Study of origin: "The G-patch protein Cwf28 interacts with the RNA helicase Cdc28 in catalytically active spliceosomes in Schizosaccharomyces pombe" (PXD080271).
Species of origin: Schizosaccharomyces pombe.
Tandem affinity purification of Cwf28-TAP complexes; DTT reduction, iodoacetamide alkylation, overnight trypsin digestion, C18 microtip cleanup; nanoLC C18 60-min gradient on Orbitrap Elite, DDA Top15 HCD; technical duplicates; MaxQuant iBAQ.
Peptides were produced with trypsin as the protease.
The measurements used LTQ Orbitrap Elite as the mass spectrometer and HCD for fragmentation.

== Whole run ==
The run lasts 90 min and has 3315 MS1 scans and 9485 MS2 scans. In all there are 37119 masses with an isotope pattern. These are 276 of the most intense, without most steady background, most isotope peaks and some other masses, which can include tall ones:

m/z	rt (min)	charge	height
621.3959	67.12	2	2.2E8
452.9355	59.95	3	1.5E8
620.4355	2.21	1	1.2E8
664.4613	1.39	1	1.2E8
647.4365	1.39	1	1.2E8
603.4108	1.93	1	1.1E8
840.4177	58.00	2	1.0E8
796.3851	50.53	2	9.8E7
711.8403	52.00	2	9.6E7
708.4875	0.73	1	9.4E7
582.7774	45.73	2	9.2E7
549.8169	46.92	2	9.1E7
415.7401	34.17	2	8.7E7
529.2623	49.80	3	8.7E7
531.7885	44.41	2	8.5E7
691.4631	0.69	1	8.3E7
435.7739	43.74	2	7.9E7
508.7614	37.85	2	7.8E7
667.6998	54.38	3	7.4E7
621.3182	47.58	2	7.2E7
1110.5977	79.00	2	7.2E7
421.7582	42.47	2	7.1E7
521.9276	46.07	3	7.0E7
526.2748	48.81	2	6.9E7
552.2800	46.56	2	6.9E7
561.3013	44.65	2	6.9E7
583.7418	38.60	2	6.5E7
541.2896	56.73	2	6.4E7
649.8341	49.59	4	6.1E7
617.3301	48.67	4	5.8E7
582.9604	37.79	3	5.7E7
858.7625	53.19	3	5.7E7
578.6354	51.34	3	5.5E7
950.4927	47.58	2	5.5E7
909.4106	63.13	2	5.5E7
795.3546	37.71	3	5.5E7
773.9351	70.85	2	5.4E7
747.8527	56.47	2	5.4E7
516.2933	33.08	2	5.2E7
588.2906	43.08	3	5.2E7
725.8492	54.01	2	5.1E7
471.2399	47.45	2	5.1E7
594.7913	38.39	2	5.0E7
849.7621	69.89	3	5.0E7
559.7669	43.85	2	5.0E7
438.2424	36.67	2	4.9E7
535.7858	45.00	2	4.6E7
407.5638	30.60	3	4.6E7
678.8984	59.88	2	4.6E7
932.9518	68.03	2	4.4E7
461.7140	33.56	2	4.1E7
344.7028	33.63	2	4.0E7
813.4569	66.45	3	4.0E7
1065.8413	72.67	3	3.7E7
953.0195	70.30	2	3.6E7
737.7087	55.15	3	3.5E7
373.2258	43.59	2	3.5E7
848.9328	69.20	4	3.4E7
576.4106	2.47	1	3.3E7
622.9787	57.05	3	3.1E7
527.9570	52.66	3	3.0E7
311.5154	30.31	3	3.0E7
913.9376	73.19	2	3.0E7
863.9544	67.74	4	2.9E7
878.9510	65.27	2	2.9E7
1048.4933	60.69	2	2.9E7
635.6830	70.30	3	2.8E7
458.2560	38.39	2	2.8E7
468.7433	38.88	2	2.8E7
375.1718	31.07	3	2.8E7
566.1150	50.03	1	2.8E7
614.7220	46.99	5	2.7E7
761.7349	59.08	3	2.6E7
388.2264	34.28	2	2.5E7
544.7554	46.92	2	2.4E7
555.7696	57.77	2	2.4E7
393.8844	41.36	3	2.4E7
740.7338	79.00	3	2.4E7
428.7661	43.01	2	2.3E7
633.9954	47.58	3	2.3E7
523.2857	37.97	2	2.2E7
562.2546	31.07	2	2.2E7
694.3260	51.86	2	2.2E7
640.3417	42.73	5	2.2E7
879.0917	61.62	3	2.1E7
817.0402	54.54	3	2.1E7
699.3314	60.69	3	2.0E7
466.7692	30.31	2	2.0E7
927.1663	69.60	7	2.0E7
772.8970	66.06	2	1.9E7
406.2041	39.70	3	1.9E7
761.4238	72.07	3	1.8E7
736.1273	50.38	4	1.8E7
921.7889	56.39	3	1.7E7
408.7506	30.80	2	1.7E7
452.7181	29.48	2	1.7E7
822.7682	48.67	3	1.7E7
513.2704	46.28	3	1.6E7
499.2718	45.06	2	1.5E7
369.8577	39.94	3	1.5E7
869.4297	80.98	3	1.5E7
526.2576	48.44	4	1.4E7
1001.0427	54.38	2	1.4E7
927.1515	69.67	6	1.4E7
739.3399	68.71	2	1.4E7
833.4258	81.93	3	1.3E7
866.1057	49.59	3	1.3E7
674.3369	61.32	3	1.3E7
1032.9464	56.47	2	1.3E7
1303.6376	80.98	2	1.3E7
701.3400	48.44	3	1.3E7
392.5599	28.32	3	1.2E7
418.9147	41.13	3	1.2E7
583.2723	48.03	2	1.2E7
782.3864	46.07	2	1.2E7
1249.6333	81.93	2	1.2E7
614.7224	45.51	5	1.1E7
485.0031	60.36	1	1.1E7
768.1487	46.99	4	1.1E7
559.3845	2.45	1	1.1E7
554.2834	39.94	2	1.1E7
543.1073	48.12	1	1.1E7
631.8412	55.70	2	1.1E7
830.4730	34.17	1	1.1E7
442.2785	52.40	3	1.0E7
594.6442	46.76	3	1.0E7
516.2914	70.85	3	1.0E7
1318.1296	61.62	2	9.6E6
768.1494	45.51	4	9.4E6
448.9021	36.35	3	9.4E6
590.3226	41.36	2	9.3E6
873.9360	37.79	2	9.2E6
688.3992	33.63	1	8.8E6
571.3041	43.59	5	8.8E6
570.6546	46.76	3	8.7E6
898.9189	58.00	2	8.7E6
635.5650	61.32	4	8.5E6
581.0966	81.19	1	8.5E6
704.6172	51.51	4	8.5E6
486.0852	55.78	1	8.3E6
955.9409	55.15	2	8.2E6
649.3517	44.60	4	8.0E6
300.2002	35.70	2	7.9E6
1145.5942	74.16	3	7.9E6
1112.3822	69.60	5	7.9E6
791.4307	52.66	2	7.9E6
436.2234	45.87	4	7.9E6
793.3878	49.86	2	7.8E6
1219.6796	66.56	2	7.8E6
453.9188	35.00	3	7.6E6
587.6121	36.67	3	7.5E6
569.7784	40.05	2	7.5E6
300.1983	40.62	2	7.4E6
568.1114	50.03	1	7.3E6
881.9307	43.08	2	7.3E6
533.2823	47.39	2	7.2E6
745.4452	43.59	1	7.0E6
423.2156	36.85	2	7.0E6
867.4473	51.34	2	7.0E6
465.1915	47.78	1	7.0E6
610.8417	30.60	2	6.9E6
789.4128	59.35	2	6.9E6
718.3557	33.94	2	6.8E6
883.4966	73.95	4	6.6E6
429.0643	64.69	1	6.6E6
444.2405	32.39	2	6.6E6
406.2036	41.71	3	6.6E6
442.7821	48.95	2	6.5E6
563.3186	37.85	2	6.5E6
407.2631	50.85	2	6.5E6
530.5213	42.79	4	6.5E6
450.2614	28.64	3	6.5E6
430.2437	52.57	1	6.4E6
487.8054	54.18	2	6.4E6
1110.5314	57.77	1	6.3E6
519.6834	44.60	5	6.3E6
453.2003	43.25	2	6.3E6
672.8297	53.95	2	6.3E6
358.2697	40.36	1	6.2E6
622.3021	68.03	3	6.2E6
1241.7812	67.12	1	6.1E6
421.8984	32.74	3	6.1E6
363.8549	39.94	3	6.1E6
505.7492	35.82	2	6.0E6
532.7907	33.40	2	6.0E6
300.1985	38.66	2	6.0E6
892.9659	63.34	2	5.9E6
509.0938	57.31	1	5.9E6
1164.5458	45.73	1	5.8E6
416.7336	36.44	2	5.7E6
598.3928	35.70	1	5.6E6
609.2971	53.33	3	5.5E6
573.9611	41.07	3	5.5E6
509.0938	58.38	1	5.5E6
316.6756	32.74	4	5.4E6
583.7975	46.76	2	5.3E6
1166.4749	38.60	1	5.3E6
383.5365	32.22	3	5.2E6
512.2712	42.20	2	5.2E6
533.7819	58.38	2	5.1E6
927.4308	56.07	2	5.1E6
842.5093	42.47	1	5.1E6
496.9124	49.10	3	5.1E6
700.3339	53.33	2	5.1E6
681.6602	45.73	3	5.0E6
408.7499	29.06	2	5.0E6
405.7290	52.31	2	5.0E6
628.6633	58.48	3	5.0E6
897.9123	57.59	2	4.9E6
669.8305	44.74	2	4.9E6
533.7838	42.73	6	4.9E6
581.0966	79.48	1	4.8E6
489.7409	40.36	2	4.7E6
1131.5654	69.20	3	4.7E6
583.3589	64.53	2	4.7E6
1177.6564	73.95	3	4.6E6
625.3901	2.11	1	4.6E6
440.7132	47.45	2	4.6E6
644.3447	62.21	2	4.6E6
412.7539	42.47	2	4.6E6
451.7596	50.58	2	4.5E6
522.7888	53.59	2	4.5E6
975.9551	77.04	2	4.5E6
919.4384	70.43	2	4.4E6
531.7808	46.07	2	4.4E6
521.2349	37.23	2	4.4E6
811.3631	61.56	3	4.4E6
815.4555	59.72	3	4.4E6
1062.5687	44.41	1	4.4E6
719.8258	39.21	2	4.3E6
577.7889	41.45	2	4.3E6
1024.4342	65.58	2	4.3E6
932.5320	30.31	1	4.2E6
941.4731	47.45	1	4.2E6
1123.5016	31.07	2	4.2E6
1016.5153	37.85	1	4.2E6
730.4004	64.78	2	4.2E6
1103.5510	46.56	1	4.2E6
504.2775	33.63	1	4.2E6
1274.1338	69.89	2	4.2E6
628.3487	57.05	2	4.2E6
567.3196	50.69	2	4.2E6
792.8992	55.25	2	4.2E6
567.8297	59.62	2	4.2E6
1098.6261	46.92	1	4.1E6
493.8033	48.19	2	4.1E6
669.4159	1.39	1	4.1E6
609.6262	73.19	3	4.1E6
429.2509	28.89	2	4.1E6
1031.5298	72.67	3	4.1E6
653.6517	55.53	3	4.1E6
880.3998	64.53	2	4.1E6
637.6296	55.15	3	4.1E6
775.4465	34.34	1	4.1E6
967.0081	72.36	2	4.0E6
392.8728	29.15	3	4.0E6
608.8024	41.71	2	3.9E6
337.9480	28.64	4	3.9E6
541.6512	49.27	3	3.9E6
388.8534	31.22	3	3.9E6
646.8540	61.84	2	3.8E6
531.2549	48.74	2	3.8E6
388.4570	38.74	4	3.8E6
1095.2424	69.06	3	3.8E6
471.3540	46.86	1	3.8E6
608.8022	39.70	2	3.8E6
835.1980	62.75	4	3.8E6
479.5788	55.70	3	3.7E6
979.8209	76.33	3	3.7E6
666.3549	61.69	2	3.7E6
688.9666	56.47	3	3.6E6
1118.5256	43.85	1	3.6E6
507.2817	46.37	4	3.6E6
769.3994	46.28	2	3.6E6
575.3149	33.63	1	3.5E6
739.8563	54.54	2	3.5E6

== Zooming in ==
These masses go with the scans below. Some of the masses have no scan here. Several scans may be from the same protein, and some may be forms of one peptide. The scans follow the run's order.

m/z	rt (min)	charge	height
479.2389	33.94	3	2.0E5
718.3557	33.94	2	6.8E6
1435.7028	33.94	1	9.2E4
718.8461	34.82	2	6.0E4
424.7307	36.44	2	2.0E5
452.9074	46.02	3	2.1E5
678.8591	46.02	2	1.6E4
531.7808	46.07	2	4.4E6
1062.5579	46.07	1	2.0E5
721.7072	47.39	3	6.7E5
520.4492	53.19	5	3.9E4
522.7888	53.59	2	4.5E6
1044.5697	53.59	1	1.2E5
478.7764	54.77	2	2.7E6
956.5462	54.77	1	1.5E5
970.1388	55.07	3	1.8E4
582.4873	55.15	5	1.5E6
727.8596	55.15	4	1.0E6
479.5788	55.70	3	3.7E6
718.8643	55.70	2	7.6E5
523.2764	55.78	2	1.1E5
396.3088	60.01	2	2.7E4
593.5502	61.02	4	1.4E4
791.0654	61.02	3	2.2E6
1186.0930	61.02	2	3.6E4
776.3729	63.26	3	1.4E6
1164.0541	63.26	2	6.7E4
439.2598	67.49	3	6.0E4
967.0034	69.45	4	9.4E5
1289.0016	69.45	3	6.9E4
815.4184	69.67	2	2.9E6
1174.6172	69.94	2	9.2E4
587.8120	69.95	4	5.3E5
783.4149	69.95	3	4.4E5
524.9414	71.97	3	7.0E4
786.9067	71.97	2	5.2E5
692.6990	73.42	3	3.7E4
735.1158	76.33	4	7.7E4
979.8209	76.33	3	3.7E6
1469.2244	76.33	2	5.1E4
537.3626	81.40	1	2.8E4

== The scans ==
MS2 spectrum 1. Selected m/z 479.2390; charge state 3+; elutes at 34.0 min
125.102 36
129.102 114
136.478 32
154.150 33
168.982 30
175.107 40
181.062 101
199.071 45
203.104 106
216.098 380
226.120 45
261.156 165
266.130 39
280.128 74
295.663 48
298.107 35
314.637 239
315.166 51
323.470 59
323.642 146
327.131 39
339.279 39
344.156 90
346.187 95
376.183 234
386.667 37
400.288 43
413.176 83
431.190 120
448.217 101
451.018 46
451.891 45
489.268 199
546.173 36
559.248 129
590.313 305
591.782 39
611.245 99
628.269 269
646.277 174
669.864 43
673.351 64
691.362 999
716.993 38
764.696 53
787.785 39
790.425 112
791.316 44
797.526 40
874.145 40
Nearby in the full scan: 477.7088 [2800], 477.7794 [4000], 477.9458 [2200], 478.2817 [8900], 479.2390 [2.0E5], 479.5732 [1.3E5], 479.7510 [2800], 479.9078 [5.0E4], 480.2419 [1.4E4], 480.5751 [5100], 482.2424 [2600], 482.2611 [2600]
Putative peptide: SQSQQSVTTIDNK [0.99]
Protein: Elongator complex protein 1 (elp1, O59704)
Explained peaks: 129.102: y1-18 | 175.107: internal TT-28 | 199.071: b2-17 | 203.104: internal TT | 216.098: b2 | 261.156: y2 | 295.663: y5^2 | 315.166: internal QSV | 344.156: internal QSQ | 346.187: y6^2 | 376.183: y3 | 413.176: b4-18 | 431.190: b4 | 489.268: y4 | 559.248: b5 | 590.313: y5 | 628.269: b6-18 | 646.277: b6 | 673.351: y6-18 | 691.362: y6 | 790.425: y7

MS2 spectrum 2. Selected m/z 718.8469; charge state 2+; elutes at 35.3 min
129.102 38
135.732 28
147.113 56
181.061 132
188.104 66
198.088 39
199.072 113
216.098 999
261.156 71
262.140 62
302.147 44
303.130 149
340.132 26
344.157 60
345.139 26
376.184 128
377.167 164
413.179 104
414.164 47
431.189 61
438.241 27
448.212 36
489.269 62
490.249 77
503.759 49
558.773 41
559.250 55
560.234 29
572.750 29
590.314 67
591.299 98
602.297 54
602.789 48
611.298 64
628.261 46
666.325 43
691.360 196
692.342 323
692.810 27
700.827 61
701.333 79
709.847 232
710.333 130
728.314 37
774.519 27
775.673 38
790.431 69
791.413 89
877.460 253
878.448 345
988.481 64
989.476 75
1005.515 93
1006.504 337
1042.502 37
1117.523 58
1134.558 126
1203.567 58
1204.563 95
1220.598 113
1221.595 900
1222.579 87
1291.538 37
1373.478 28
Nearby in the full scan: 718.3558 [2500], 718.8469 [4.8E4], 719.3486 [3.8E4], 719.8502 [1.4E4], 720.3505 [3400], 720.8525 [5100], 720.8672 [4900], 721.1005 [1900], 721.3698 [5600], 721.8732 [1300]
Against scan 1, this peptide measures about 0.98 Da heavier. Recurring here: that scan's b2, b4 and b5. Moved by the same mass: that scan's y2 to 262.140, y3 to 377.167, y4 to 490.249, y5 to 591.299, y6 to 692.342.
Putative peptide: SQSQQSVTTIDN[Deamidated]K [0.85]; SQSQQ[Deamidated]SVTTIDNK [0.05]
Positional isomers that this scan does not fully resolve.
Protein: Elongator complex protein 1 (elp1, O59704)
Explained peaks, assuming the first: 129.102: y1-18 | 147.113: y1 | 188.104: a2 | 198.088: b2-18 | 199.072: b2-17 | 216.098: b2 | 262.140: y2 | 303.130: b3 | 344.157: internal QSQ | 377.167: y3 | 413.179: b4-18 | 414.164: b4-17 | 431.189: b4 | 490.249: y4 | 503.759: y9^2 | 558.773: y10-18^2 | 559.250: b5 | 591.299: y5 | 602.297: y11-18^2 | 602.789: y11-17^2 | 611.298: y11^2 | 628.261: b6-18 | 666.325: y12-18^2 | 692.342: y6 | 709.847: precursor-18^2 | 710.333: precursor-17^2 | 728.314: b7-17 | 791.413: y7 | 878.448: y8 | 989.476: y9-17 | 1006.504: y9 | 1117.523: y10-17 | 1134.558: y10 | 1204.563: y11-17 | 1221.595: y11

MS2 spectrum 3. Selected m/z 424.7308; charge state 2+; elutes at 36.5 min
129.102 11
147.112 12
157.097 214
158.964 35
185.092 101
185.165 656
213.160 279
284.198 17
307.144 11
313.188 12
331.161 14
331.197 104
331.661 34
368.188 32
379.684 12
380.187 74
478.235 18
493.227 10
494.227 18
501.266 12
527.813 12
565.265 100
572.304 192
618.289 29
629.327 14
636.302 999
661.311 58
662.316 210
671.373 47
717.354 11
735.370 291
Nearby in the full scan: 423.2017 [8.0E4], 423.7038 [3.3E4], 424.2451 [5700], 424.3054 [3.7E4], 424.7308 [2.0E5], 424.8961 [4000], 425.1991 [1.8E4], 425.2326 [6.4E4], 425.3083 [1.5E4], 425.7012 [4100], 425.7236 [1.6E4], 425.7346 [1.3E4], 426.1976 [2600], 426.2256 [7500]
Putative peptide: IVASM[Oxidation]PSK [0.99]
Protein: Elongator complex protein 1 (elp1, O59704)
Explained peaks: 129.102: y1-18 | 147.112: y1 | 157.097: internal PS-28 | 185.092: internal PS | 185.165: a2 | 213.160: b2 | 284.198: b3 | 313.188: y3-18 | 331.197: y3 | 368.188: y7^2 | 478.235: y4 | 501.266: y5-64 | 565.265: y5 | 572.304: y6-64 | 618.289: y6-18 | 636.302: y6 | 671.373: y7-64 | 717.354: y7-18 | 735.370: y7

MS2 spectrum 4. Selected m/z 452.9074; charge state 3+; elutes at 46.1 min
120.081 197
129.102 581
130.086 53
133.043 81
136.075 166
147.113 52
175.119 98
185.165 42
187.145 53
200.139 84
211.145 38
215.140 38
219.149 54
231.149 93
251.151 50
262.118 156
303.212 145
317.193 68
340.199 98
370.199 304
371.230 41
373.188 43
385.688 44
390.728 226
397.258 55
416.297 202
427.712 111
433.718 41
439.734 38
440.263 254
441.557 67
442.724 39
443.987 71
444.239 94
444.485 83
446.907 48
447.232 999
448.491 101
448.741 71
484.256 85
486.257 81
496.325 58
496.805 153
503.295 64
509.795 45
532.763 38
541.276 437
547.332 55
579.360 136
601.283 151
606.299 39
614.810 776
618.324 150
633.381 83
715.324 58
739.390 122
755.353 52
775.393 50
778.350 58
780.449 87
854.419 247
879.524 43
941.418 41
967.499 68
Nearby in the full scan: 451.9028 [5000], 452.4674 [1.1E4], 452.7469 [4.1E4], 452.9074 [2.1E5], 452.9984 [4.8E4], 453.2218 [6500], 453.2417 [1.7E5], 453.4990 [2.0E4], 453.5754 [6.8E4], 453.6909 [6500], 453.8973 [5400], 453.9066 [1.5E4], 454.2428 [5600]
Putative peptide: KFNIDC[Carbamidomethyl]YLKR [0.99]
Protein: Elongator complex protein 1 (elp1, O59704)
Explained peaks: 120.081: immonium F | 133.043: immonium C(cam) | 136.075: immonium Y | 175.119: y1 | 200.139: y3-17^2 | 262.118: internal FN | 303.212: y2 | 370.199: y5^2 | 373.188: b3-17 | 416.297: y3 | 427.712: y6^2 | 446.907: precursor-18^3 | 447.232: precursor-17^3 | 484.256: y7^2 | 503.295: b4 | 532.763: y8-17^2 | 541.276: y8^2 | 579.360: y4 | 606.299: y9-17^2 | 614.810: y9^2 | 618.324: b5 | 739.390: y5 | 778.350: b6 | 854.419: y6 | 941.418: b7 | 967.499: y7

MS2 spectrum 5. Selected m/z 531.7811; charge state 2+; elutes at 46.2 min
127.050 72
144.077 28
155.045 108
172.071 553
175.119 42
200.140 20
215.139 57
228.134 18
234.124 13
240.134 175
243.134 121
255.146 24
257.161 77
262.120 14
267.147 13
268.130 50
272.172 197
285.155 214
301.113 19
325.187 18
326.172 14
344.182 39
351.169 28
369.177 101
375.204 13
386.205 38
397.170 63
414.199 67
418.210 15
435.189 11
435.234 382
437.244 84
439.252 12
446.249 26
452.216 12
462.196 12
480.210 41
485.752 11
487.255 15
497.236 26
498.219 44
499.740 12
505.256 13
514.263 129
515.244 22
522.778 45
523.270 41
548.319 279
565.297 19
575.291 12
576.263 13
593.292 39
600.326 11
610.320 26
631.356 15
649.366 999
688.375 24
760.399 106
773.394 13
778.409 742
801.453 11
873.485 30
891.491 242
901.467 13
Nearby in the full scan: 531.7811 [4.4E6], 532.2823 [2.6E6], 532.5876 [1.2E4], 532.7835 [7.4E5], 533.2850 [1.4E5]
Putative peptide: GNLETIYPR [0.99]
Protein: Elongator complex protein 1 (elp1, O59704)
Explained peaks: 144.077: a2 | 155.045: b2-17 | 172.071: b2 | 175.119: y1 | 200.140: internal NL-28 | 215.139: internal TI | 228.134: internal NL | 243.134: internal LE | 255.146: y2-17 | 257.161: a3 | 267.147: b3-18 | 268.130: b3-17 | 272.172: y2 | 285.155: b3 | 325.187: y5^2 | 326.172: internal LET-18 | 344.182: internal LET | 386.205: a4 | 397.170: b4-17 | 414.199: b4 | 418.210: y3-17 | 435.234: y3 | 437.244: y7-18^2 | 446.249: y7^2 | 497.236: b5-18 | 498.219: b5-17 | 515.244: b5 | 522.778: precursor-18^2 | 523.270: precursor-17^2 | 548.319: y4 | 610.320: b6-18 | 631.356: y5-18 | 649.366: y5 | 760.399: y6-18 | 778.409: y6 | 873.485: y7-18 | 891.491: y7

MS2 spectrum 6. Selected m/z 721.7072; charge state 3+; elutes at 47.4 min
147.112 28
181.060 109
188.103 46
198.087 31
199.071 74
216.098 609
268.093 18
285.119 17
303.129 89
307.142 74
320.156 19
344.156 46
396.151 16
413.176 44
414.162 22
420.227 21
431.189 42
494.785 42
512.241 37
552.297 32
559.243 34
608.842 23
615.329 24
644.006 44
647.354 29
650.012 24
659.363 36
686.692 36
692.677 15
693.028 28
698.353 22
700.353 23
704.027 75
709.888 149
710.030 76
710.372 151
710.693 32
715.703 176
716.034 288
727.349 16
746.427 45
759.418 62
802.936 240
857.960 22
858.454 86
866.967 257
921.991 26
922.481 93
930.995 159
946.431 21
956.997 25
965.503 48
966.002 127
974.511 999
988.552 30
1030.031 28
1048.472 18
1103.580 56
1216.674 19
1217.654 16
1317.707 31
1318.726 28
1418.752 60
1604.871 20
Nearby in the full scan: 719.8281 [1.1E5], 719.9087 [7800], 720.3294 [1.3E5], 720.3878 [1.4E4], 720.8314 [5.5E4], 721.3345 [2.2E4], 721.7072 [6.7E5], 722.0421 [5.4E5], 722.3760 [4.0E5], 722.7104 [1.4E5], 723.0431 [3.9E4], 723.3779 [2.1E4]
Against scan 1, this peptide measures about 727.40 Da heavier. The peaks in common include that scan's b2, b4 and b5. Shifted by that mass, divided by the ion's charge: that scan's y2 to 988.552 (y8 here), y3 to 1103.580 (y9 here), y4 to 1216.674 (y10 here), y5 to 1317.707 (y11 here), y5^2 to 659.363 (y11^2 here).
Putative peptide: SQSQQSVTTIDNKVNLLC[Carbamidomethyl]K [0.99]
Protein: Elongator complex protein 1 (elp1, O59704)
Explained peaks: 147.112: y1 | 188.103: a2 | 198.087: b2-18 | 199.071: b2-17 | 216.098: b2 | 285.119: b3-18 | 303.129: b3 | 307.142: y2 | 344.156: internal QSQ | 413.176: b4-18 | 414.162: b4-17 | 420.227: y3 | 431.189: b4 | 494.785: y8^2 | 552.297: y9^2 | 559.243: b5 | 608.842: y10^2 | 647.354: y5 | 650.012: y17^3 | 659.363: y11^2 | 700.353: b13-18^2 | 709.888: y12^2 | 715.703: precursor-18^3 | 716.034: precursor-17^3 | 727.349: b7-18 | 746.427: y6 | 759.418: y13^2 | 802.936: y14^2 | 857.960: y15-18^2 | 858.454: y15-17^2 | 866.967: y15^2 | 921.991: y16-18^2 | 922.481: y16-17^2 | 930.995: y16^2 | 965.503: y17-18^2 | 966.002: y17-17^2 | 974.511: y17^2 | 988.552: y8 | 1030.031: y18-17^2 | 1103.580: y9 | 1216.674: y10 | 1317.707: y11 | 1418.752: y12 | 1604.871: y14

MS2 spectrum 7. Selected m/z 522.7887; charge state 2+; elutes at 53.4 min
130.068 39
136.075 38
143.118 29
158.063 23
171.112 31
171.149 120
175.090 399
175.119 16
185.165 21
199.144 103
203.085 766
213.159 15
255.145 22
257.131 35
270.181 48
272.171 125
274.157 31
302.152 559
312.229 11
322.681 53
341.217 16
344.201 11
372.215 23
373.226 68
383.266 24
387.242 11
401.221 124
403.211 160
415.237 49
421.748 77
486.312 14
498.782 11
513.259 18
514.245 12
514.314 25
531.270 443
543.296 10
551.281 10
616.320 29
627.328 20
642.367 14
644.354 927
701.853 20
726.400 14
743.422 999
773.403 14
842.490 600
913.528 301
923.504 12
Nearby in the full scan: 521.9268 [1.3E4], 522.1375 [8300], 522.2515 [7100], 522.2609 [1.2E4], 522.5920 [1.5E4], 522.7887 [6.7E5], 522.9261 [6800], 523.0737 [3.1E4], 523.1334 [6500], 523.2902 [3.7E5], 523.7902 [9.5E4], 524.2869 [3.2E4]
Putative peptide: MAVVLQMPR [0.99]
Protein: Elongator complex protein 1 (elp1, O59704)
Explained peaks: 143.118: internal AV-28 | 171.112: internal AV | 171.149: internal VV-28 | 175.090: a2 | 175.119: y1 | 185.165: internal VL-28 | 199.144: internal VV | 203.085: b2 | 213.159: internal VL | 255.145: y2-17 | 270.181: internal AVV | 272.171: y2 | 274.157: a3 | 302.152: b3 | 312.229: internal VVL | 322.681: y5^2 | 341.217: internal VLQ | 372.215: y6^2 | 373.226: a4 | 383.266: internal AVVL | 401.221: b4 | 403.211: y3 | 421.748: y7^2 | 513.259: y4-18 | 514.245: y4-17 | 531.270: y4 | 627.328: y5-17 | 642.367: b6 | 644.354: y5 | 726.400: y6-17 | 743.422: y6 | 773.403: b7 | 842.490: y7 | 913.528: y8

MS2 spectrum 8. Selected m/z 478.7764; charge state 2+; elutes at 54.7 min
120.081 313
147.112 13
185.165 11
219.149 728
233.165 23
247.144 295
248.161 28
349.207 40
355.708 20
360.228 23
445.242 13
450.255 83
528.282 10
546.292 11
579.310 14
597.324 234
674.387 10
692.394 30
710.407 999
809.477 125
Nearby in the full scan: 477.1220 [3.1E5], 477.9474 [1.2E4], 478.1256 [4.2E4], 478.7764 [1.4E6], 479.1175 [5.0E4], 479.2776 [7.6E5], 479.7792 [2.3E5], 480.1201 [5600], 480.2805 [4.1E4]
Putative peptide: FVLFTTTK [0.99]
Protein: Elongator complex protein 1 (elp1, O59704)
Explained peaks: 120.081: immonium F | 147.112: y1 | 219.149: a2 | 247.144: b2 | 248.161: y2 | 349.207: y3 | 355.708: y6^2 | 360.228: b3 | 450.255: y4 | 579.310: y5-18 | 597.324: y5 | 692.394: y6-18 | 710.407: y6 | 809.477: y7

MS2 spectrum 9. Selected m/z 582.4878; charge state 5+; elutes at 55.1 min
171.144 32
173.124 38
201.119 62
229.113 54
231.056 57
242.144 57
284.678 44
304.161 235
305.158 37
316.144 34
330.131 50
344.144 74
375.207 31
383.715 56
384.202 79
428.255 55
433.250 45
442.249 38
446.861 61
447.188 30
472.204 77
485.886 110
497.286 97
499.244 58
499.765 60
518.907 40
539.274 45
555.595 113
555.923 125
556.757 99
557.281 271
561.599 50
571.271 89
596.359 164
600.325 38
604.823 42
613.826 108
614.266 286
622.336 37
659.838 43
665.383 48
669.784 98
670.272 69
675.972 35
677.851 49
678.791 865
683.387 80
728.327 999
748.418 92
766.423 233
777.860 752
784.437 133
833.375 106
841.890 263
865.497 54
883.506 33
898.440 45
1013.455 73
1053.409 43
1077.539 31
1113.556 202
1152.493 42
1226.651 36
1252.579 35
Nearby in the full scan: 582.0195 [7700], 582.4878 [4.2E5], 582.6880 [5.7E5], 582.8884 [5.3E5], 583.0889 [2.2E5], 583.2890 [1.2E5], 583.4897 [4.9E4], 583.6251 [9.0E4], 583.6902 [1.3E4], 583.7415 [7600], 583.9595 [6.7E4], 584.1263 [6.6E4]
Putative peptide: FVHLVSTVDDLQVVEDDAVDRHDER [0.99]
Protein: Elongator complex protein 1 (elp1, O59704)
Explained peaks: 304.161: y2 | 330.131: internal VDD | 344.144: internal DDL | 383.715: b7-18^2 | 384.202: b3 | 433.250: b8-18^2 | 442.249: b8^2 | 472.204: internal DDLQ | 485.886: y12^3 | 497.286: b4 | 499.244: y8^2 | 499.765: b9^2 | 518.907: y13^3 | 556.757: y9^2 | 557.281: b10^2 | 561.599: y14^3 | 596.359: b5 | 604.823: b11-18^2 | 613.826: b11^2 | 614.266: y10^2 | 665.383: b6-18 | 669.784: y11-18^2 | 670.272: y11-17^2 | 675.972: y17^3 | 677.851: b12^2 | 678.791: y11^2 | 683.387: b6 | 728.327: y12^2 | 766.423: b7-18 | 777.860: y13^2 | 784.437: b7 | 833.375: y14-17^2 | 841.890: y14^2 | 865.497: b8-18 | 883.506: b8 | 898.440: y15^2 | 1013.455: y17^2 | 1113.556: b10 | 1226.651: b11

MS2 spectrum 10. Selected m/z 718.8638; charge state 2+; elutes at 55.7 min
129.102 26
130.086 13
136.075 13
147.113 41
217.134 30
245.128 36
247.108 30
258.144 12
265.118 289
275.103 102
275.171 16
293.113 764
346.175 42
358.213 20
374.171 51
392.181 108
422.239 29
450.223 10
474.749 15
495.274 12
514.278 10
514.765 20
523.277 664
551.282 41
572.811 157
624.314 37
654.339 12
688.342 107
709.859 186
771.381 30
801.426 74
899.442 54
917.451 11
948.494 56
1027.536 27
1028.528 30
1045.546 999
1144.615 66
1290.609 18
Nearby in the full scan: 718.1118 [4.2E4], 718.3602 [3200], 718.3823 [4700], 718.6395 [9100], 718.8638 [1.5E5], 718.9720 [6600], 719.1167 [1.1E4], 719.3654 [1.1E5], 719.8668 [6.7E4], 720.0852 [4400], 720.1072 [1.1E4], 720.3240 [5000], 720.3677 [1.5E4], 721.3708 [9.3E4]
Putative peptide: EYVPFLHEFQK [0.99]
Protein: Elongator complex protein 1 (elp1, O59704)
Explained peaks: 129.102: y1-18 | 130.086: y1-17 | 136.075: immonium Y | 147.113: y1 | 217.134: internal PF-28 | 245.128: internal PF | 258.144: y2-17 | 265.118: a2 | 275.103: b2-18 | 275.171: y2 | 293.113: b2 | 358.213: internal PFL | 374.171: b3-18 | 392.181: b3 | 422.239: y3 | 474.749: y7^2 | 495.274: internal PFLH | 514.765: y8-17^2 | 523.277: y8^2 | 551.282: y4 | 572.811: y9^2 | 624.314: internal PFLHE | 654.339: y10^2 | 688.342: y5 | 709.859: precursor-18^2 | 771.381: internal PFLHEF | 801.426: y6 | 948.494: y7 | 1027.536: y8-18 | 1028.528: y8-17 | 1045.546: y8 | 1144.615: y9 | 1290.609: b10

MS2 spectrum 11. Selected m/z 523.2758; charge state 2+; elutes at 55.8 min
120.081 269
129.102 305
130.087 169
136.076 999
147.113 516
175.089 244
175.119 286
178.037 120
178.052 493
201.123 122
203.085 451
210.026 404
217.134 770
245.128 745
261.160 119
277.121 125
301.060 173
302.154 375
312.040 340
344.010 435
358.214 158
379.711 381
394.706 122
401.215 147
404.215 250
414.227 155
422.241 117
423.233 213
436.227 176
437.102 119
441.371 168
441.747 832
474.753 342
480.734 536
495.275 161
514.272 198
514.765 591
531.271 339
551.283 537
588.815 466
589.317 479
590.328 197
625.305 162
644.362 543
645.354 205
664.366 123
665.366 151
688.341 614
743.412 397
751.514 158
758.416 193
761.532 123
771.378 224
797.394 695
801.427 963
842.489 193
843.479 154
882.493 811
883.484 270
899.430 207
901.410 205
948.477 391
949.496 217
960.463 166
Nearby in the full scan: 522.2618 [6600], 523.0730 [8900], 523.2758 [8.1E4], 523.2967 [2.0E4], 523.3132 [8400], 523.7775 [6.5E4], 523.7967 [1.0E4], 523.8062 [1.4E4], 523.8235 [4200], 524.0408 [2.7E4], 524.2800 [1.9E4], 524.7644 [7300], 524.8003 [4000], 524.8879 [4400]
Relative to scan 10, the neutral mass is about 391.18 Da lighter. The peaks in common include that scan's y1, y3, y4, y5, y6, y7 and y7^2. Moved by the same mass: that scan's b10 to 899.430 (b7 here).
Putative peptide: PFLHEFQK [0.99]
Protein: Elongator complex protein 1 (elp1, O59704)
Explained peaks: 120.081: immonium F | 129.102: y1-18 | 130.087: y1-17 | 147.113: y1 | 217.134: a2 | 245.128: b2 | 358.214: b3 | 401.215: y6^2 | 422.241: y3 | 474.753: y7^2 | 495.275: b4 | 514.272: precursor-18^2 | 514.765: precursor-17^2 | 551.283: y4 | 688.341: y5 | 771.378: b6 | 801.427: y6 | 899.430: b7 | 948.477: y7

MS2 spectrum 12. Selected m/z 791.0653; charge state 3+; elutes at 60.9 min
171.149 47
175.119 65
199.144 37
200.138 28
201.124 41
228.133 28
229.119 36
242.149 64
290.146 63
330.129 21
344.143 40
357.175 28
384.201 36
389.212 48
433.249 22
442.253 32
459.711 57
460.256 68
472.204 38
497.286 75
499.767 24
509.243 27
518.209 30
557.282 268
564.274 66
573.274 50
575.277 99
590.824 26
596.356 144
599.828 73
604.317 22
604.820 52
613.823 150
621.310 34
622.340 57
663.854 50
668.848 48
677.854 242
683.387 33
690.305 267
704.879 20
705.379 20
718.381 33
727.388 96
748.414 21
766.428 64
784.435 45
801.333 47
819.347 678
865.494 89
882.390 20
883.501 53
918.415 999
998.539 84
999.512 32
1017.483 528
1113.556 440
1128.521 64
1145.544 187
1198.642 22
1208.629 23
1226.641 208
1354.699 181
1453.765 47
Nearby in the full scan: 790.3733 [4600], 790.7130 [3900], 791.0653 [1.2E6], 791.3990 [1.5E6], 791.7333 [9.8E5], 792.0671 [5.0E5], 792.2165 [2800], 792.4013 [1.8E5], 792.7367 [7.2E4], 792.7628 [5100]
Against scan 9, the neutral mass is about 537.23 Da lighter. The peaks in common include that scan's b8, b8^2, b9^2, b10, b10^2, b11, b11^2 and b12^2. Shifted by that mass, divided by the ion's charge: that scan's y12^2 to 459.711 (y8^2 here), y13^2 to 509.243 (y9^2 here), y14^2 to 573.274 (y10^2 here).
Putative peptide: FVHLVSTVDDLQVVEDDAVDR [0.99]
Protein: Elongator complex protein 1 (elp1, O59704)
Explained peaks: 171.149: internal VV-28 | 175.119: y1 | 199.144: internal VV | 200.138: internal QV-28 | 201.124: internal TV | 228.133: internal QV | 229.119: internal DL | 242.149: internal LQ | 290.146: y2 | 330.129: internal VDD | 344.143: internal DDL | 357.175: internal DLQ | 384.201: b3 | 389.212: y3 | 433.249: b8-18^2 | 442.253: b8^2 | 459.711: y8^2 | 460.256: y4 | 472.204: internal DDLQ | 497.286: b4 | 499.767: b9^2 | 509.243: y9^2 | 557.282: b10^2 | 564.274: y10-18^2 | 573.274: y10^2 | 575.277: y5 | 596.356: b5 | 604.820: b11-18^2 | 613.823: b11^2 | 668.848: b12-18^2 | 677.854: b12^2 | 683.387: b6 | 690.305: y6 | 718.381: b13-18^2 | 727.388: b13^2 | 766.428: b7-18 | 784.435: b7 | 801.333: y7-18 | 819.347: y7 | 865.494: b8-18 | 883.501: b8 | 918.415: y8 | 1017.483: y9 | 1113.556: b10 | 1128.521: y10-17 | 1145.544: y10 | 1198.642: a11 | 1208.629: b11-18 | 1226.641: b11 | 1354.699: b12 | 1453.765: b13

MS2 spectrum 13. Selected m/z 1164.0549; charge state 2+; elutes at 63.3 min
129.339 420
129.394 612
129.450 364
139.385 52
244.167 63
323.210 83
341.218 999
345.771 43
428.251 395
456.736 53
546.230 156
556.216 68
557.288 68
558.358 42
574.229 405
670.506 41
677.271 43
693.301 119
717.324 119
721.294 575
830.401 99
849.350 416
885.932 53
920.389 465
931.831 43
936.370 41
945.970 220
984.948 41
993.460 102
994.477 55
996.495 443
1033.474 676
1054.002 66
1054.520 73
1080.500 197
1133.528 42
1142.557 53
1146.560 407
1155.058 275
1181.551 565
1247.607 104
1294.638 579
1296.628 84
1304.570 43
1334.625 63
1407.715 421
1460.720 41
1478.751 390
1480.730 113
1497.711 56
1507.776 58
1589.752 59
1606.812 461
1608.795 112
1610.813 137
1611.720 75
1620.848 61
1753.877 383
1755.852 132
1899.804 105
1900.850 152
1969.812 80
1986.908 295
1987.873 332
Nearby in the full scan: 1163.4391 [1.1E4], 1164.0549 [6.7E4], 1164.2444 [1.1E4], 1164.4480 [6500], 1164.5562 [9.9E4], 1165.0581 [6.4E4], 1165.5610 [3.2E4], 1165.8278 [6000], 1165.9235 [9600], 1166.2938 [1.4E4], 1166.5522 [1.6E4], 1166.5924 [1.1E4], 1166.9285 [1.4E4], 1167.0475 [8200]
Putative peptide: YGDTHFQAIITSYLC[Carbamidomethyl]ESPPK [0.99]
Protein: Elongator complex protein 1 (elp1, O59704)
Explained peaks: 244.167: y2 | 341.218: y3 | 428.251: y4 | 546.230: a5 | 556.216: b5-18 | 557.288: y5 | 574.229: b5 | 693.301: a6 | 717.324: y6 | 721.294: b6 | 830.401: y7 | 849.350: b7 | 920.389: b8 | 945.970: y16^2 | 984.948: b17-18^2 | 993.460: y8 | 996.495: y17^2 | 1033.474: b9 | 1054.002: y18^2 | 1080.500: y9 | 1146.560: b10 | 1155.058: precursor-18^2 | 1181.551: y10 | 1247.607: b11 | 1294.638: y11 | 1334.625: b12 | 1407.715: y12 | 1460.720: y13-18 | 1478.751: y13 | 1497.711: b13 | 1606.812: y14 | 1753.877: y15 | 1986.908: b17

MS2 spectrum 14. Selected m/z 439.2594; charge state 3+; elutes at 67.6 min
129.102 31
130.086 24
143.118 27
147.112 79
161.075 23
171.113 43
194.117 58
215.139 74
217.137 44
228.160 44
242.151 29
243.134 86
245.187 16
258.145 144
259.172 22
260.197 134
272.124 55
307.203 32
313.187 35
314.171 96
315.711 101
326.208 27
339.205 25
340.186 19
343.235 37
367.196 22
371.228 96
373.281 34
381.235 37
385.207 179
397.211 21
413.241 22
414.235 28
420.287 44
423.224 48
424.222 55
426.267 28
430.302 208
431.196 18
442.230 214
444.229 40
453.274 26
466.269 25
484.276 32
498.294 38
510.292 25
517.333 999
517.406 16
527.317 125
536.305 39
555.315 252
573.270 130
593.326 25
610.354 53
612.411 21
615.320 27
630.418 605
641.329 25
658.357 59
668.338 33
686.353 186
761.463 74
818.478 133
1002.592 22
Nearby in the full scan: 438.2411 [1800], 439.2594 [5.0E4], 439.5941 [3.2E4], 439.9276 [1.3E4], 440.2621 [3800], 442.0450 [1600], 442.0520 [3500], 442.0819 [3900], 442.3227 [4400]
Putative peptide: IEAALGMISGLIK [0.99]
Protein: Elongator complex protein 1 (elp1, O59704)
Explained peaks: 129.102: y1-18 | 130.086: y1-17 | 143.118: internal LG-28 | 147.112: y1 | 171.113: internal LG | 215.139: a2 | 242.151: internal ALG | 243.134: b2 | 258.145: internal ISG | 259.172: y5^2 | 260.197: y2 | 272.124: internal EAA | 307.203: y6-17^2 | 313.187: internal AALG | 314.171: b3 | 315.711: y6^2 | 367.196: b4-18 | 371.228: internal ISGL | 373.281: y3 | 381.235: y7^2 | 385.207: b4 | 430.302: y4 | 498.294: b5 | 517.333: y5 | 527.317: a6 | 555.315: b6 | 593.326: y12-17^2 | 612.411: y6-18 | 630.418: y6 | 658.357: a7 | 668.338: b7-18 | 686.353: b7 | 761.463: y7 | 818.478: y8 | 1002.592: y10

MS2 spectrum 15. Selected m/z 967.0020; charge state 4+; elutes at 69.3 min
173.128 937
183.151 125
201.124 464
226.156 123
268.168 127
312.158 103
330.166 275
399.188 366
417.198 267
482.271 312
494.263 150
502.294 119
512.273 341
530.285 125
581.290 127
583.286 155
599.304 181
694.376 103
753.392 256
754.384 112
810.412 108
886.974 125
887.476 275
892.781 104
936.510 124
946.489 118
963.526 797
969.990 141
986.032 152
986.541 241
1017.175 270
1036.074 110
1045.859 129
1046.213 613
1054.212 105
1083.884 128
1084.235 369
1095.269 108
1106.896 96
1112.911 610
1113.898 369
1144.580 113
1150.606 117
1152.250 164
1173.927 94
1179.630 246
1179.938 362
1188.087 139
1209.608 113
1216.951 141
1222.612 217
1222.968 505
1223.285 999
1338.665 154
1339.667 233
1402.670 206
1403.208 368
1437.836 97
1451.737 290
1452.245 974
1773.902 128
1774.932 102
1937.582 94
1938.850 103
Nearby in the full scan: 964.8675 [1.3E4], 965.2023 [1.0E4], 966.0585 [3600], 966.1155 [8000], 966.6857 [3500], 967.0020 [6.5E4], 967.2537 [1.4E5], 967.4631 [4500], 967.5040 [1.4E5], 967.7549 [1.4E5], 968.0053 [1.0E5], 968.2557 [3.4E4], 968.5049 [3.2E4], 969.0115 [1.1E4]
Putative peptide: SIESISLSFPKPC[Carbamidomethyl]SDFVVVPVHETFVPIGLTSYGR [0.90]
Protein: Elongator complex protein 1 (elp1, O59704)
Explained peaks: 173.128: a2 | 201.124: b2 | 268.168: internal PIG | 312.158: b3-18 | 330.166: b3 | 399.188: b4-18 | 417.198: b4 | 482.271: y9^2 | 512.273: b5-18 | 530.285: b5 | 583.286: y5 | 599.304: b6-18 | 753.392: y7 | 886.974: y16^2 | 892.781: y24^3 | 936.510: y17^2 | 946.489: b9-18 | 963.526: y9 | 986.032: y18^2 | 986.541: y18^2 isotope | 1045.859: y28^3 | 1338.665: y24^2 | 1451.737: b26^2 | 1452.245: b26^2 isotope

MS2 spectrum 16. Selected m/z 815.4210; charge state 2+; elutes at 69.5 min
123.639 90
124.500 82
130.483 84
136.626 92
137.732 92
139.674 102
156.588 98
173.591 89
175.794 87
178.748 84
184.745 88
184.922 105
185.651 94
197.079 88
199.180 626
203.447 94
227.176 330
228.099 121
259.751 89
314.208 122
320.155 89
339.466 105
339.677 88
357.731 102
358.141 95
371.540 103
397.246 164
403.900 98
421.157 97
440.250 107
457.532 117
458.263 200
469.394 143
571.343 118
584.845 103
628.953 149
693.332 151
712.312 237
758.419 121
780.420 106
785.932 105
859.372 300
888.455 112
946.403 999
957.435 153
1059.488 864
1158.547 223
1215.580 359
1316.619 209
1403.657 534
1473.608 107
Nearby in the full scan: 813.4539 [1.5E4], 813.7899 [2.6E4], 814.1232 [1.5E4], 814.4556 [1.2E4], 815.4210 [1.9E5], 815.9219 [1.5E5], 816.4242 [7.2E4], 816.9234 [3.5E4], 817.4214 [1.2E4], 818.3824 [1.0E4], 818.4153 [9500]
Putative peptide: LLSTGVLSFFC[Carbamidomethyl]TER [0.99]
Protein: Elongator complex protein 1 (elp1, O59704)
Explained peaks: 199.180: a2 | 227.176: b2 | 314.208: b3 | 397.246: b4-18 | 571.343: b6 | 693.332: y12-18^2 | 712.312: y5 | 859.372: y6 | 946.403: y7 | 1059.488: y8 | 1158.547: y9 | 1215.580: y10 | 1316.619: y11 | 1403.657: y12

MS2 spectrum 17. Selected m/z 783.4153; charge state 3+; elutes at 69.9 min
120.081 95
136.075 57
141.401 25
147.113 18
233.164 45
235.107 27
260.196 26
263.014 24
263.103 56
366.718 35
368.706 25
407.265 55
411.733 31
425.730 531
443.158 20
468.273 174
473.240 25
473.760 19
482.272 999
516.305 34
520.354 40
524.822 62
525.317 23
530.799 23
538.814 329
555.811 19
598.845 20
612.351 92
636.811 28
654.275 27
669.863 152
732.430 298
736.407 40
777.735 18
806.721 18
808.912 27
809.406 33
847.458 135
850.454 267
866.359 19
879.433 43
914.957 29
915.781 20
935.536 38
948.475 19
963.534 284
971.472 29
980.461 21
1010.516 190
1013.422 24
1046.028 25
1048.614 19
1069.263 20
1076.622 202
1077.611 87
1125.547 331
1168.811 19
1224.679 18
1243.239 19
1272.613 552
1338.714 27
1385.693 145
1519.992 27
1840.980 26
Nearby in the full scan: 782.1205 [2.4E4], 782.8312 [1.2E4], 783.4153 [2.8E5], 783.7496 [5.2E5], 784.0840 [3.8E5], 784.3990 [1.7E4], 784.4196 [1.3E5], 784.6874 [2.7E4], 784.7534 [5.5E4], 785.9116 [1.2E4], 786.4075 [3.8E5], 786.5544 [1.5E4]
Putative peptide: THRLDLNILFDYDPDLFLK [0.99]
Protein: Elongator complex protein 1 (elp1, O59704)
Explained peaks: 120.081: immonium F | 136.075: immonium Y | 147.113: y1 | 235.107: internal FD-28 | 260.196: y2 | 263.103: internal FD | 366.718: y6^2 | 368.706: b6^2 | 407.265: y3 | 425.730: b7^2 | 473.240: internal PDLF | 473.760: b8-17^2 | 482.272: b8^2 | 520.354: y4 | 538.814: b9^2 | 612.351: b10^2 | 636.811: y10^2 | 669.863: b11^2 | 732.430: y6 | 736.407: b6 | 777.735: precursor-17^3 | 808.912: b13^2 | 847.458: y7 | 850.454: b7 | 935.536: a8 | 963.534: b8 | 1010.516: y8 | 1076.622: b9 | 1125.547: y9 | 1272.613: y10 | 1338.714: b11 | 1385.693: y11

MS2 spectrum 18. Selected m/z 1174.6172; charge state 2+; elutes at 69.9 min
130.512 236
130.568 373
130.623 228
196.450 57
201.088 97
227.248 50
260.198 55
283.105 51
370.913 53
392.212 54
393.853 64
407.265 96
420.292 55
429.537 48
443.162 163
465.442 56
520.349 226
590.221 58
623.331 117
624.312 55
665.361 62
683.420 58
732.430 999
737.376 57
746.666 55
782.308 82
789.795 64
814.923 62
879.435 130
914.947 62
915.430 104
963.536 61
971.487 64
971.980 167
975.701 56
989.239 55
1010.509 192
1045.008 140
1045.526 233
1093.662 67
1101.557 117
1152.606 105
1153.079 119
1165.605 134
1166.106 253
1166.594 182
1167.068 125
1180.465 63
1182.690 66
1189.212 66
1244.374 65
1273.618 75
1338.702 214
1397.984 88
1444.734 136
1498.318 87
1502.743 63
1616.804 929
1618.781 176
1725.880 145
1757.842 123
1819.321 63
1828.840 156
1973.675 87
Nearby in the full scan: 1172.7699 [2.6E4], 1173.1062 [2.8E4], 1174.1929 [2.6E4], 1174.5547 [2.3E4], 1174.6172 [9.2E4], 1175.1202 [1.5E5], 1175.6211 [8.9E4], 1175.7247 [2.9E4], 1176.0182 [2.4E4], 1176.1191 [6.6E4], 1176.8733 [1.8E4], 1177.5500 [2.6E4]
The same neutral mass as scan 17, at another charge and at about the same time. The peaks in common include scan 17's b8, b11, y2, y3, y4, y6 and y8.
Putative peptide: THRLDLNILFDYDPDLFLK [0.90]
Protein: Elongator complex protein 1 (elp1, O59704)
Explained peaks: 260.198: y2 | 407.265: y3 | 520.349: y4 | 623.331: b5 | 732.430: y6 | 914.947: b15^2 | 963.536: b8 | 971.487: b16^2 | 1010.509: y8 | 1045.008: b17^2 | 1101.557: b18^2 | 1165.605: precursor-18^2 | 1166.106: precursor-17^2 | 1338.702: b11 | 1616.804: b13 | 1725.880: y14

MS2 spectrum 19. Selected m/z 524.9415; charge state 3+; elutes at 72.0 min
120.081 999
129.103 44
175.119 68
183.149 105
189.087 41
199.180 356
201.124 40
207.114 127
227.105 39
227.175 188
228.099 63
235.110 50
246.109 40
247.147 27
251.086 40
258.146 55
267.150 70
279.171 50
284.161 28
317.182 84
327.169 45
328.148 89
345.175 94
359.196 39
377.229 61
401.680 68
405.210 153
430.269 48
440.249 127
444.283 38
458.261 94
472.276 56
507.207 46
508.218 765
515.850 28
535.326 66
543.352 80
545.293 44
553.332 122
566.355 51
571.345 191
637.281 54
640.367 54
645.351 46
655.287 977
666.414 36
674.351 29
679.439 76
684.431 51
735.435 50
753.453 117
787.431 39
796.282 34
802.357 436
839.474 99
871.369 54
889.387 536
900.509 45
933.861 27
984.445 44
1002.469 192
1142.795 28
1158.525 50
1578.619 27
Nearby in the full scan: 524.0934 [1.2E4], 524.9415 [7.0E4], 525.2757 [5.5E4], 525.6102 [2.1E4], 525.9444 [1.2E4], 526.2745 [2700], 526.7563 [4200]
Relative to scan 16, the neutral mass is about 57.02 Da lighter. Recurring here: scan 16's b2 and b6. Shifted by that mass: that scan's y5 to 655.287, y6 to 802.357, y7 to 889.387, y8 to 1002.469.
Putative peptide: LLSTGVLSFFCTER [0.99]
Protein: Elongator complex protein 1 (elp1, O59704)
Explained peaks: 120.081: immonium F | 175.119: y1 | 189.087: internal ST | 199.180: a2 | 201.124: internal LS | 207.114: internal SF-28 | 227.175: b2 | 228.099: internal STG-18 | 235.110: internal SF | 246.109: internal STG | 251.086: internal FC | 258.146: internal TGV | 328.148: y5^2 | 345.175: internal STGV | 401.680: y6^2 | 405.210: y3 | 444.283: a5 | 472.276: b5 | 508.218: y4 | 543.352: a6 | 553.332: b6-18 | 571.345: b6 | 637.281: y5-18 | 655.287: y5 | 666.414: b7-18 | 684.431: b7 | 753.453: b8-18 | 802.357: y6 | 871.369: y7-18 | 889.387: y7 | 900.509: b9-18 | 1002.469: y8

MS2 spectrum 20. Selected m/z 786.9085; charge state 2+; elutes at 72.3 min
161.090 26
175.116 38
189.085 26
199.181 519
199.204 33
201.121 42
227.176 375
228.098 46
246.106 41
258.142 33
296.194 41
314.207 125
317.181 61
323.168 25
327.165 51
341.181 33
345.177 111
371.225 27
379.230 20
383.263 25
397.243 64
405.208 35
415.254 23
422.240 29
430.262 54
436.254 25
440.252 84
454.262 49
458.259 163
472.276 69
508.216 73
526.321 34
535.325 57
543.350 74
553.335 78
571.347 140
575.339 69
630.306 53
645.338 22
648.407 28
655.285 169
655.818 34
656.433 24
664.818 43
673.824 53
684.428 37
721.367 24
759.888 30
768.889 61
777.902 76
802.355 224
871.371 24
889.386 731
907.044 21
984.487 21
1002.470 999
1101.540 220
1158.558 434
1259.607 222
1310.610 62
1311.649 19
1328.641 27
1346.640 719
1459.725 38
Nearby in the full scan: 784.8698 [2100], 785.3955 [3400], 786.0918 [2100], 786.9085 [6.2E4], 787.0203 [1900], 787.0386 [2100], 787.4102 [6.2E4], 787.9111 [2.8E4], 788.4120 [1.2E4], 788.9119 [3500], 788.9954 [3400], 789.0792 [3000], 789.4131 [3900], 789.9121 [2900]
The same neutral mass as scan 19, at another charge and at about the same time. Shared peaks include that scan's b7, y1, y3, y4, y5, y6, y7 and y8.
Putative peptide: LLSTGVLSFFCTER [0.99]
Protein: Elongator complex protein 1 (elp1, O59704)
Explained peaks: 175.116: y1 | 189.085: internal ST | 199.181: a2 | 201.121: internal LS | 227.176: b2 | 228.098: internal STG-18 | 246.106: internal STG | 258.142: internal TGV | 296.194: b3-18 | 314.207: b3 | 345.177: internal STGV | 397.243: b4-18 | 405.208: y3 | 415.254: b4 | 454.262: b5-18 | 472.276: b5 | 508.216: y4 | 543.350: a6 | 553.335: b6-18 | 571.347: b6 | 630.306: y11^2 | 655.285: y5 | 656.433: a7 | 664.818: y12-18^2 | 673.824: y12^2 | 684.428: b7 | 777.902: precursor-18^2 | 802.355: y6 | 871.371: y7-18 | 889.386: y7 | 1002.470: y8 | 1101.540: y9 | 1158.558: y10 | 1259.607: y11 | 1346.640: y12 | 1459.725: y13

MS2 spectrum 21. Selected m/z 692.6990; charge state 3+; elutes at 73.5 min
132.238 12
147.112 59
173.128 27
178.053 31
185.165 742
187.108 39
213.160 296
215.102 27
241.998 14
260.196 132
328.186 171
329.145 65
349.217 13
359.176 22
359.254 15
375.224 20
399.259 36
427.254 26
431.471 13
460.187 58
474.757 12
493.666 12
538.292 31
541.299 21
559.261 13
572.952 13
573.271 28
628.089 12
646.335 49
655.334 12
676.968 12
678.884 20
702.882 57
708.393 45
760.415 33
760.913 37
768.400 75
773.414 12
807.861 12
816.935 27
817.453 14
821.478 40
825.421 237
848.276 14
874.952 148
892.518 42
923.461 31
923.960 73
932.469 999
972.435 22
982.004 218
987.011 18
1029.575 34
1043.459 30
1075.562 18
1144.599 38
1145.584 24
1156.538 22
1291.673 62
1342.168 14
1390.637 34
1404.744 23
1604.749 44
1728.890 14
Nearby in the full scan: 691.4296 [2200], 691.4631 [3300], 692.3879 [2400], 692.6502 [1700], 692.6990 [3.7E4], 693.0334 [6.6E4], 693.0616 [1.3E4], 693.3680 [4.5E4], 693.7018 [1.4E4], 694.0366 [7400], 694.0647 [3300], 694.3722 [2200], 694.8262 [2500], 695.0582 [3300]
Putative peptide: LVDVNMLFDHALGLYDLK [0.99]
Protein: Elongator complex protein 1 (elp1, O59704)
Explained peaks: 147.112: y1 | 185.165: a2 | 187.108: internal VD-28 | 213.160: b2 | 215.102: internal VD | 260.196: y2 | 328.186: b3 | 329.145: internal DVN | 359.176: internal NML | 375.224: y3 | 399.259: a4 | 427.254: b4 | 460.187: internal DVNM | 538.292: y4 | 541.299: b5 | 646.335: y11^2 | 702.882: y12^2 | 708.393: y6 | 768.400: y13^2 | 821.478: y7 | 825.421: y14^2 | 874.952: y15^2 | 892.518: y8 | 923.461: y16-18^2 | 923.960: y16-17^2 | 932.469: y16^2 | 982.004: y17^2 | 1029.575: y9 | 1144.599: y10 | 1291.673: y11 | 1404.744: y12

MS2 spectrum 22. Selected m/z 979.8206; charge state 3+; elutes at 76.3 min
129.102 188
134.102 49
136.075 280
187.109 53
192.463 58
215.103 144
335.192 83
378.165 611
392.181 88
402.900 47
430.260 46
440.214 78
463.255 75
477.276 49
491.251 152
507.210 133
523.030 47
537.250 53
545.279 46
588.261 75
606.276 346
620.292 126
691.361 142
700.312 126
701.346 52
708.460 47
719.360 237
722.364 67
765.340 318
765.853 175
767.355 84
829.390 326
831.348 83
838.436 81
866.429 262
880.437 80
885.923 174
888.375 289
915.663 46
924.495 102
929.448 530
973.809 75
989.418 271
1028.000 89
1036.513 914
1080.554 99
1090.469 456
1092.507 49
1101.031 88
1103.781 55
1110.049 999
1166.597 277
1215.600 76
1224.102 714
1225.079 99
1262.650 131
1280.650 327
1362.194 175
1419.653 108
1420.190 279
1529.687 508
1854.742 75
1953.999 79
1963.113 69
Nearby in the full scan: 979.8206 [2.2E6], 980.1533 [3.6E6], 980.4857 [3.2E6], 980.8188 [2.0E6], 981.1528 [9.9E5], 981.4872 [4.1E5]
Putative peptide: VDYLDLFLTSLKPENVTTGMYSDTSK [0.99]
Protein: Elongator complex protein 1 (elp1, O59704)
Explained peaks: 129.102: y1-18 | 136.075: immonium Y | 187.109: a2 | 215.103: b2 | 335.192: y3 | 378.165: b3 | 392.181: internal DYL | 440.214: internal PENV | 463.255: a4 | 491.251: b4 | 507.210: internal DYLD | 537.250: y5 | 588.261: b5-18 | 606.276: b5 | 691.361: a6 | 700.312: y6 | 701.346: b6-18 | 719.360: b6 | 765.340: y14^2 | 829.390: y15^2 | 831.348: y7 | 838.436: a7 | 866.429: b7 | 885.923: y16^2 | 888.375: y8 | 924.495: b16^2 | 929.448: y17^2 | 973.809: precursor-18^3 | 989.418: y9 | 1028.000: y19-17^2 | 1036.513: y19^2 | 1080.554: b9 | 1090.469: y10 | 1101.031: y20-18^2 | 1110.049: y20^2 | 1166.597: y21^2 | 1215.600: y22-17^2 | 1224.102: y22^2 | 1262.650: b11-18 | 1280.650: y23^2 | 1362.194: y24^2 | 1529.687: y14

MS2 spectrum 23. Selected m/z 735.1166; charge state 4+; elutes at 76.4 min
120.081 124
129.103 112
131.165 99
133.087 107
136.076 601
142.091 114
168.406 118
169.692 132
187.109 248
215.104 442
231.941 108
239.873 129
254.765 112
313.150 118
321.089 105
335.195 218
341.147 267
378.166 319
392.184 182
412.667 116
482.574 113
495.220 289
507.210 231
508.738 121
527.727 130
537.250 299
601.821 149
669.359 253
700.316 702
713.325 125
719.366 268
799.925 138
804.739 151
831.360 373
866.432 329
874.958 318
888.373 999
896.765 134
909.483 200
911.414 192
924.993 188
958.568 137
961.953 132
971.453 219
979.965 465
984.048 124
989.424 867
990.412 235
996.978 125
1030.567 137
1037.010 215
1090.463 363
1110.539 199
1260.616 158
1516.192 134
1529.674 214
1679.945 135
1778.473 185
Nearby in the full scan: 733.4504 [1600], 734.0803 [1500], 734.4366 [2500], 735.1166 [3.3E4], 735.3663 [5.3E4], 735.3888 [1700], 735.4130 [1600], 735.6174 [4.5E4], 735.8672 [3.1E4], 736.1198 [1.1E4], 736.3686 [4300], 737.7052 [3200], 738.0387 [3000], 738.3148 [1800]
The same neutral mass as scan 22, in a different charge state and at about the same time. The peaks in common include that scan's y3, y5, y6, y7, y8, y9, y10 and y14.
Putative peptide: VDYLDLFLTSLKPENVTTGMYSDTSK [0.99]
Protein: Elongator complex protein 1 (elp1, O59704)
Explained peaks: 120.081: immonium F | 129.103: y1-18 | 136.076: immonium Y | 187.109: a2 | 215.104: b2 | 335.195: y3 | 341.147: internal PEN | 378.166: b3 | 392.184: internal DYL | 495.220: y9^2 | 507.210: internal DYLD | 537.250: y5 | 700.316: y6 | 719.366: b6 | 831.360: y7 | 866.432: b7 | 874.958: b15^2 | 888.373: y8 | 971.453: y18-17^2 | 979.965: y18^2 | 989.424: y9 | 1090.463: y10 | 1529.674: y14

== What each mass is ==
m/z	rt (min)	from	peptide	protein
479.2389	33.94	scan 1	SQSQQSVTTIDNK	elp1
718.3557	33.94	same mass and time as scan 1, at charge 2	SQSQQSVTTIDNK	elp1
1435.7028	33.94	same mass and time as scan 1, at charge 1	SQSQQSVTTIDNK	elp1
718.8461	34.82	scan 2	SQSQQSVTTIDN[Deamidated]K (site uncertain)	elp1
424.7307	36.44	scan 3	IVASM[Oxidation]PSK	elp1
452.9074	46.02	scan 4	KFNIDC[Carbamidomethyl]YLKR	elp1
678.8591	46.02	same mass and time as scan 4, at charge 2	KFNIDC[Carbamidomethyl]YLKR	elp1
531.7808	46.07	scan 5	GNLETIYPR	elp1
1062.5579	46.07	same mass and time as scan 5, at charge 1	GNLETIYPR	elp1
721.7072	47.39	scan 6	SQSQQSVTTIDNKVNLLC[Carbamidomethyl]K	elp1
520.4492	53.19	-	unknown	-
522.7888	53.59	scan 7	MAVVLQMPR	elp1
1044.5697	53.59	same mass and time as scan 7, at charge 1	MAVVLQMPR	elp1
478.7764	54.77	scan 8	FVLFTTTK	elp1
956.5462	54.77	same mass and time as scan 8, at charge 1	FVLFTTTK	elp1
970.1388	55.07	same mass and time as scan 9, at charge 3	FVHLVSTVDDLQVVEDDAVDRHDER	elp1
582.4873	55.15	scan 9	FVHLVSTVDDLQVVEDDAVDRHDER	elp1
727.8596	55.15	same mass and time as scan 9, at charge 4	FVHLVSTVDDLQVVEDDAVDRHDER	elp1
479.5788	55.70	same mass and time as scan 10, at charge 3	EYVPFLHEFQK	elp1
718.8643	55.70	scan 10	EYVPFLHEFQK	elp1
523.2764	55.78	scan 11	PFLHEFQK	elp1
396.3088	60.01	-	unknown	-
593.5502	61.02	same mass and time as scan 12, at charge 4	FVHLVSTVDDLQVVEDDAVDR	elp1
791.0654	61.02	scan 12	FVHLVSTVDDLQVVEDDAVDR	elp1
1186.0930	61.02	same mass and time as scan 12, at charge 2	FVHLVSTVDDLQVVEDDAVDR	elp1
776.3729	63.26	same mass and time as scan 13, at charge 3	YGDTHFQAIITSYLC[Carbamidomethyl]ESPPK	elp1
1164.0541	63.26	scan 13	YGDTHFQAIITSYLC[Carbamidomethyl]ESPPK	elp1
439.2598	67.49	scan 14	IEAALGMISGLIK	elp1
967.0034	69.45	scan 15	SIESISLSFPKPC[Carbamidomethyl]SDFVVVPVHETFVPIGLTSYGR	elp1
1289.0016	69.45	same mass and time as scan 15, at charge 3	SIESISLSFPKPC[Carbamidomethyl]SDFVVVPVHETFVPIGLTSYGR	elp1
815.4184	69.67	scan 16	LLSTGVLSFFC[Carbamidomethyl]TER	elp1
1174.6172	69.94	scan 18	THRLDLNILFDYDPDLFLK	elp1
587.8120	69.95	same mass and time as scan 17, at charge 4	THRLDLNILFDYDPDLFLK	elp1
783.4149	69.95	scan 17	THRLDLNILFDYDPDLFLK	elp1
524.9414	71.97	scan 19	LLSTGVLSFFCTER	elp1
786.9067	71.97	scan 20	LLSTGVLSFFCTER	elp1
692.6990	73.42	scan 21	LVDVNMLFDHALGLYDLK	elp1
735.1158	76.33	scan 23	VDYLDLFLTSLKPENVTTGMYSDTSK	elp1
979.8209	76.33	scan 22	VDYLDLFLTSLKPENVTTGMYSDTSK	elp1
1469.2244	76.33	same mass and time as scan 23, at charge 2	VDYLDLFLTSLKPENVTTGMYSDTSK	elp1
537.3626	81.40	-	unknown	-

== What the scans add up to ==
- Scans 1, 2, 3, 4, 5, 6, 7, 8, 9, 10, 11, 12, 13, 14, 15, 16, 17, 18, 19, 20, 21, 22 and 23: 18 peptides of Elongator complex protein 1 (elp1, O59704). These scans cover residues 546-580, 587-608, 613-637, 647-672, 697-715, 727-771, 781-813, 829-846, 861-871 and 878-887 of its 1253 residues.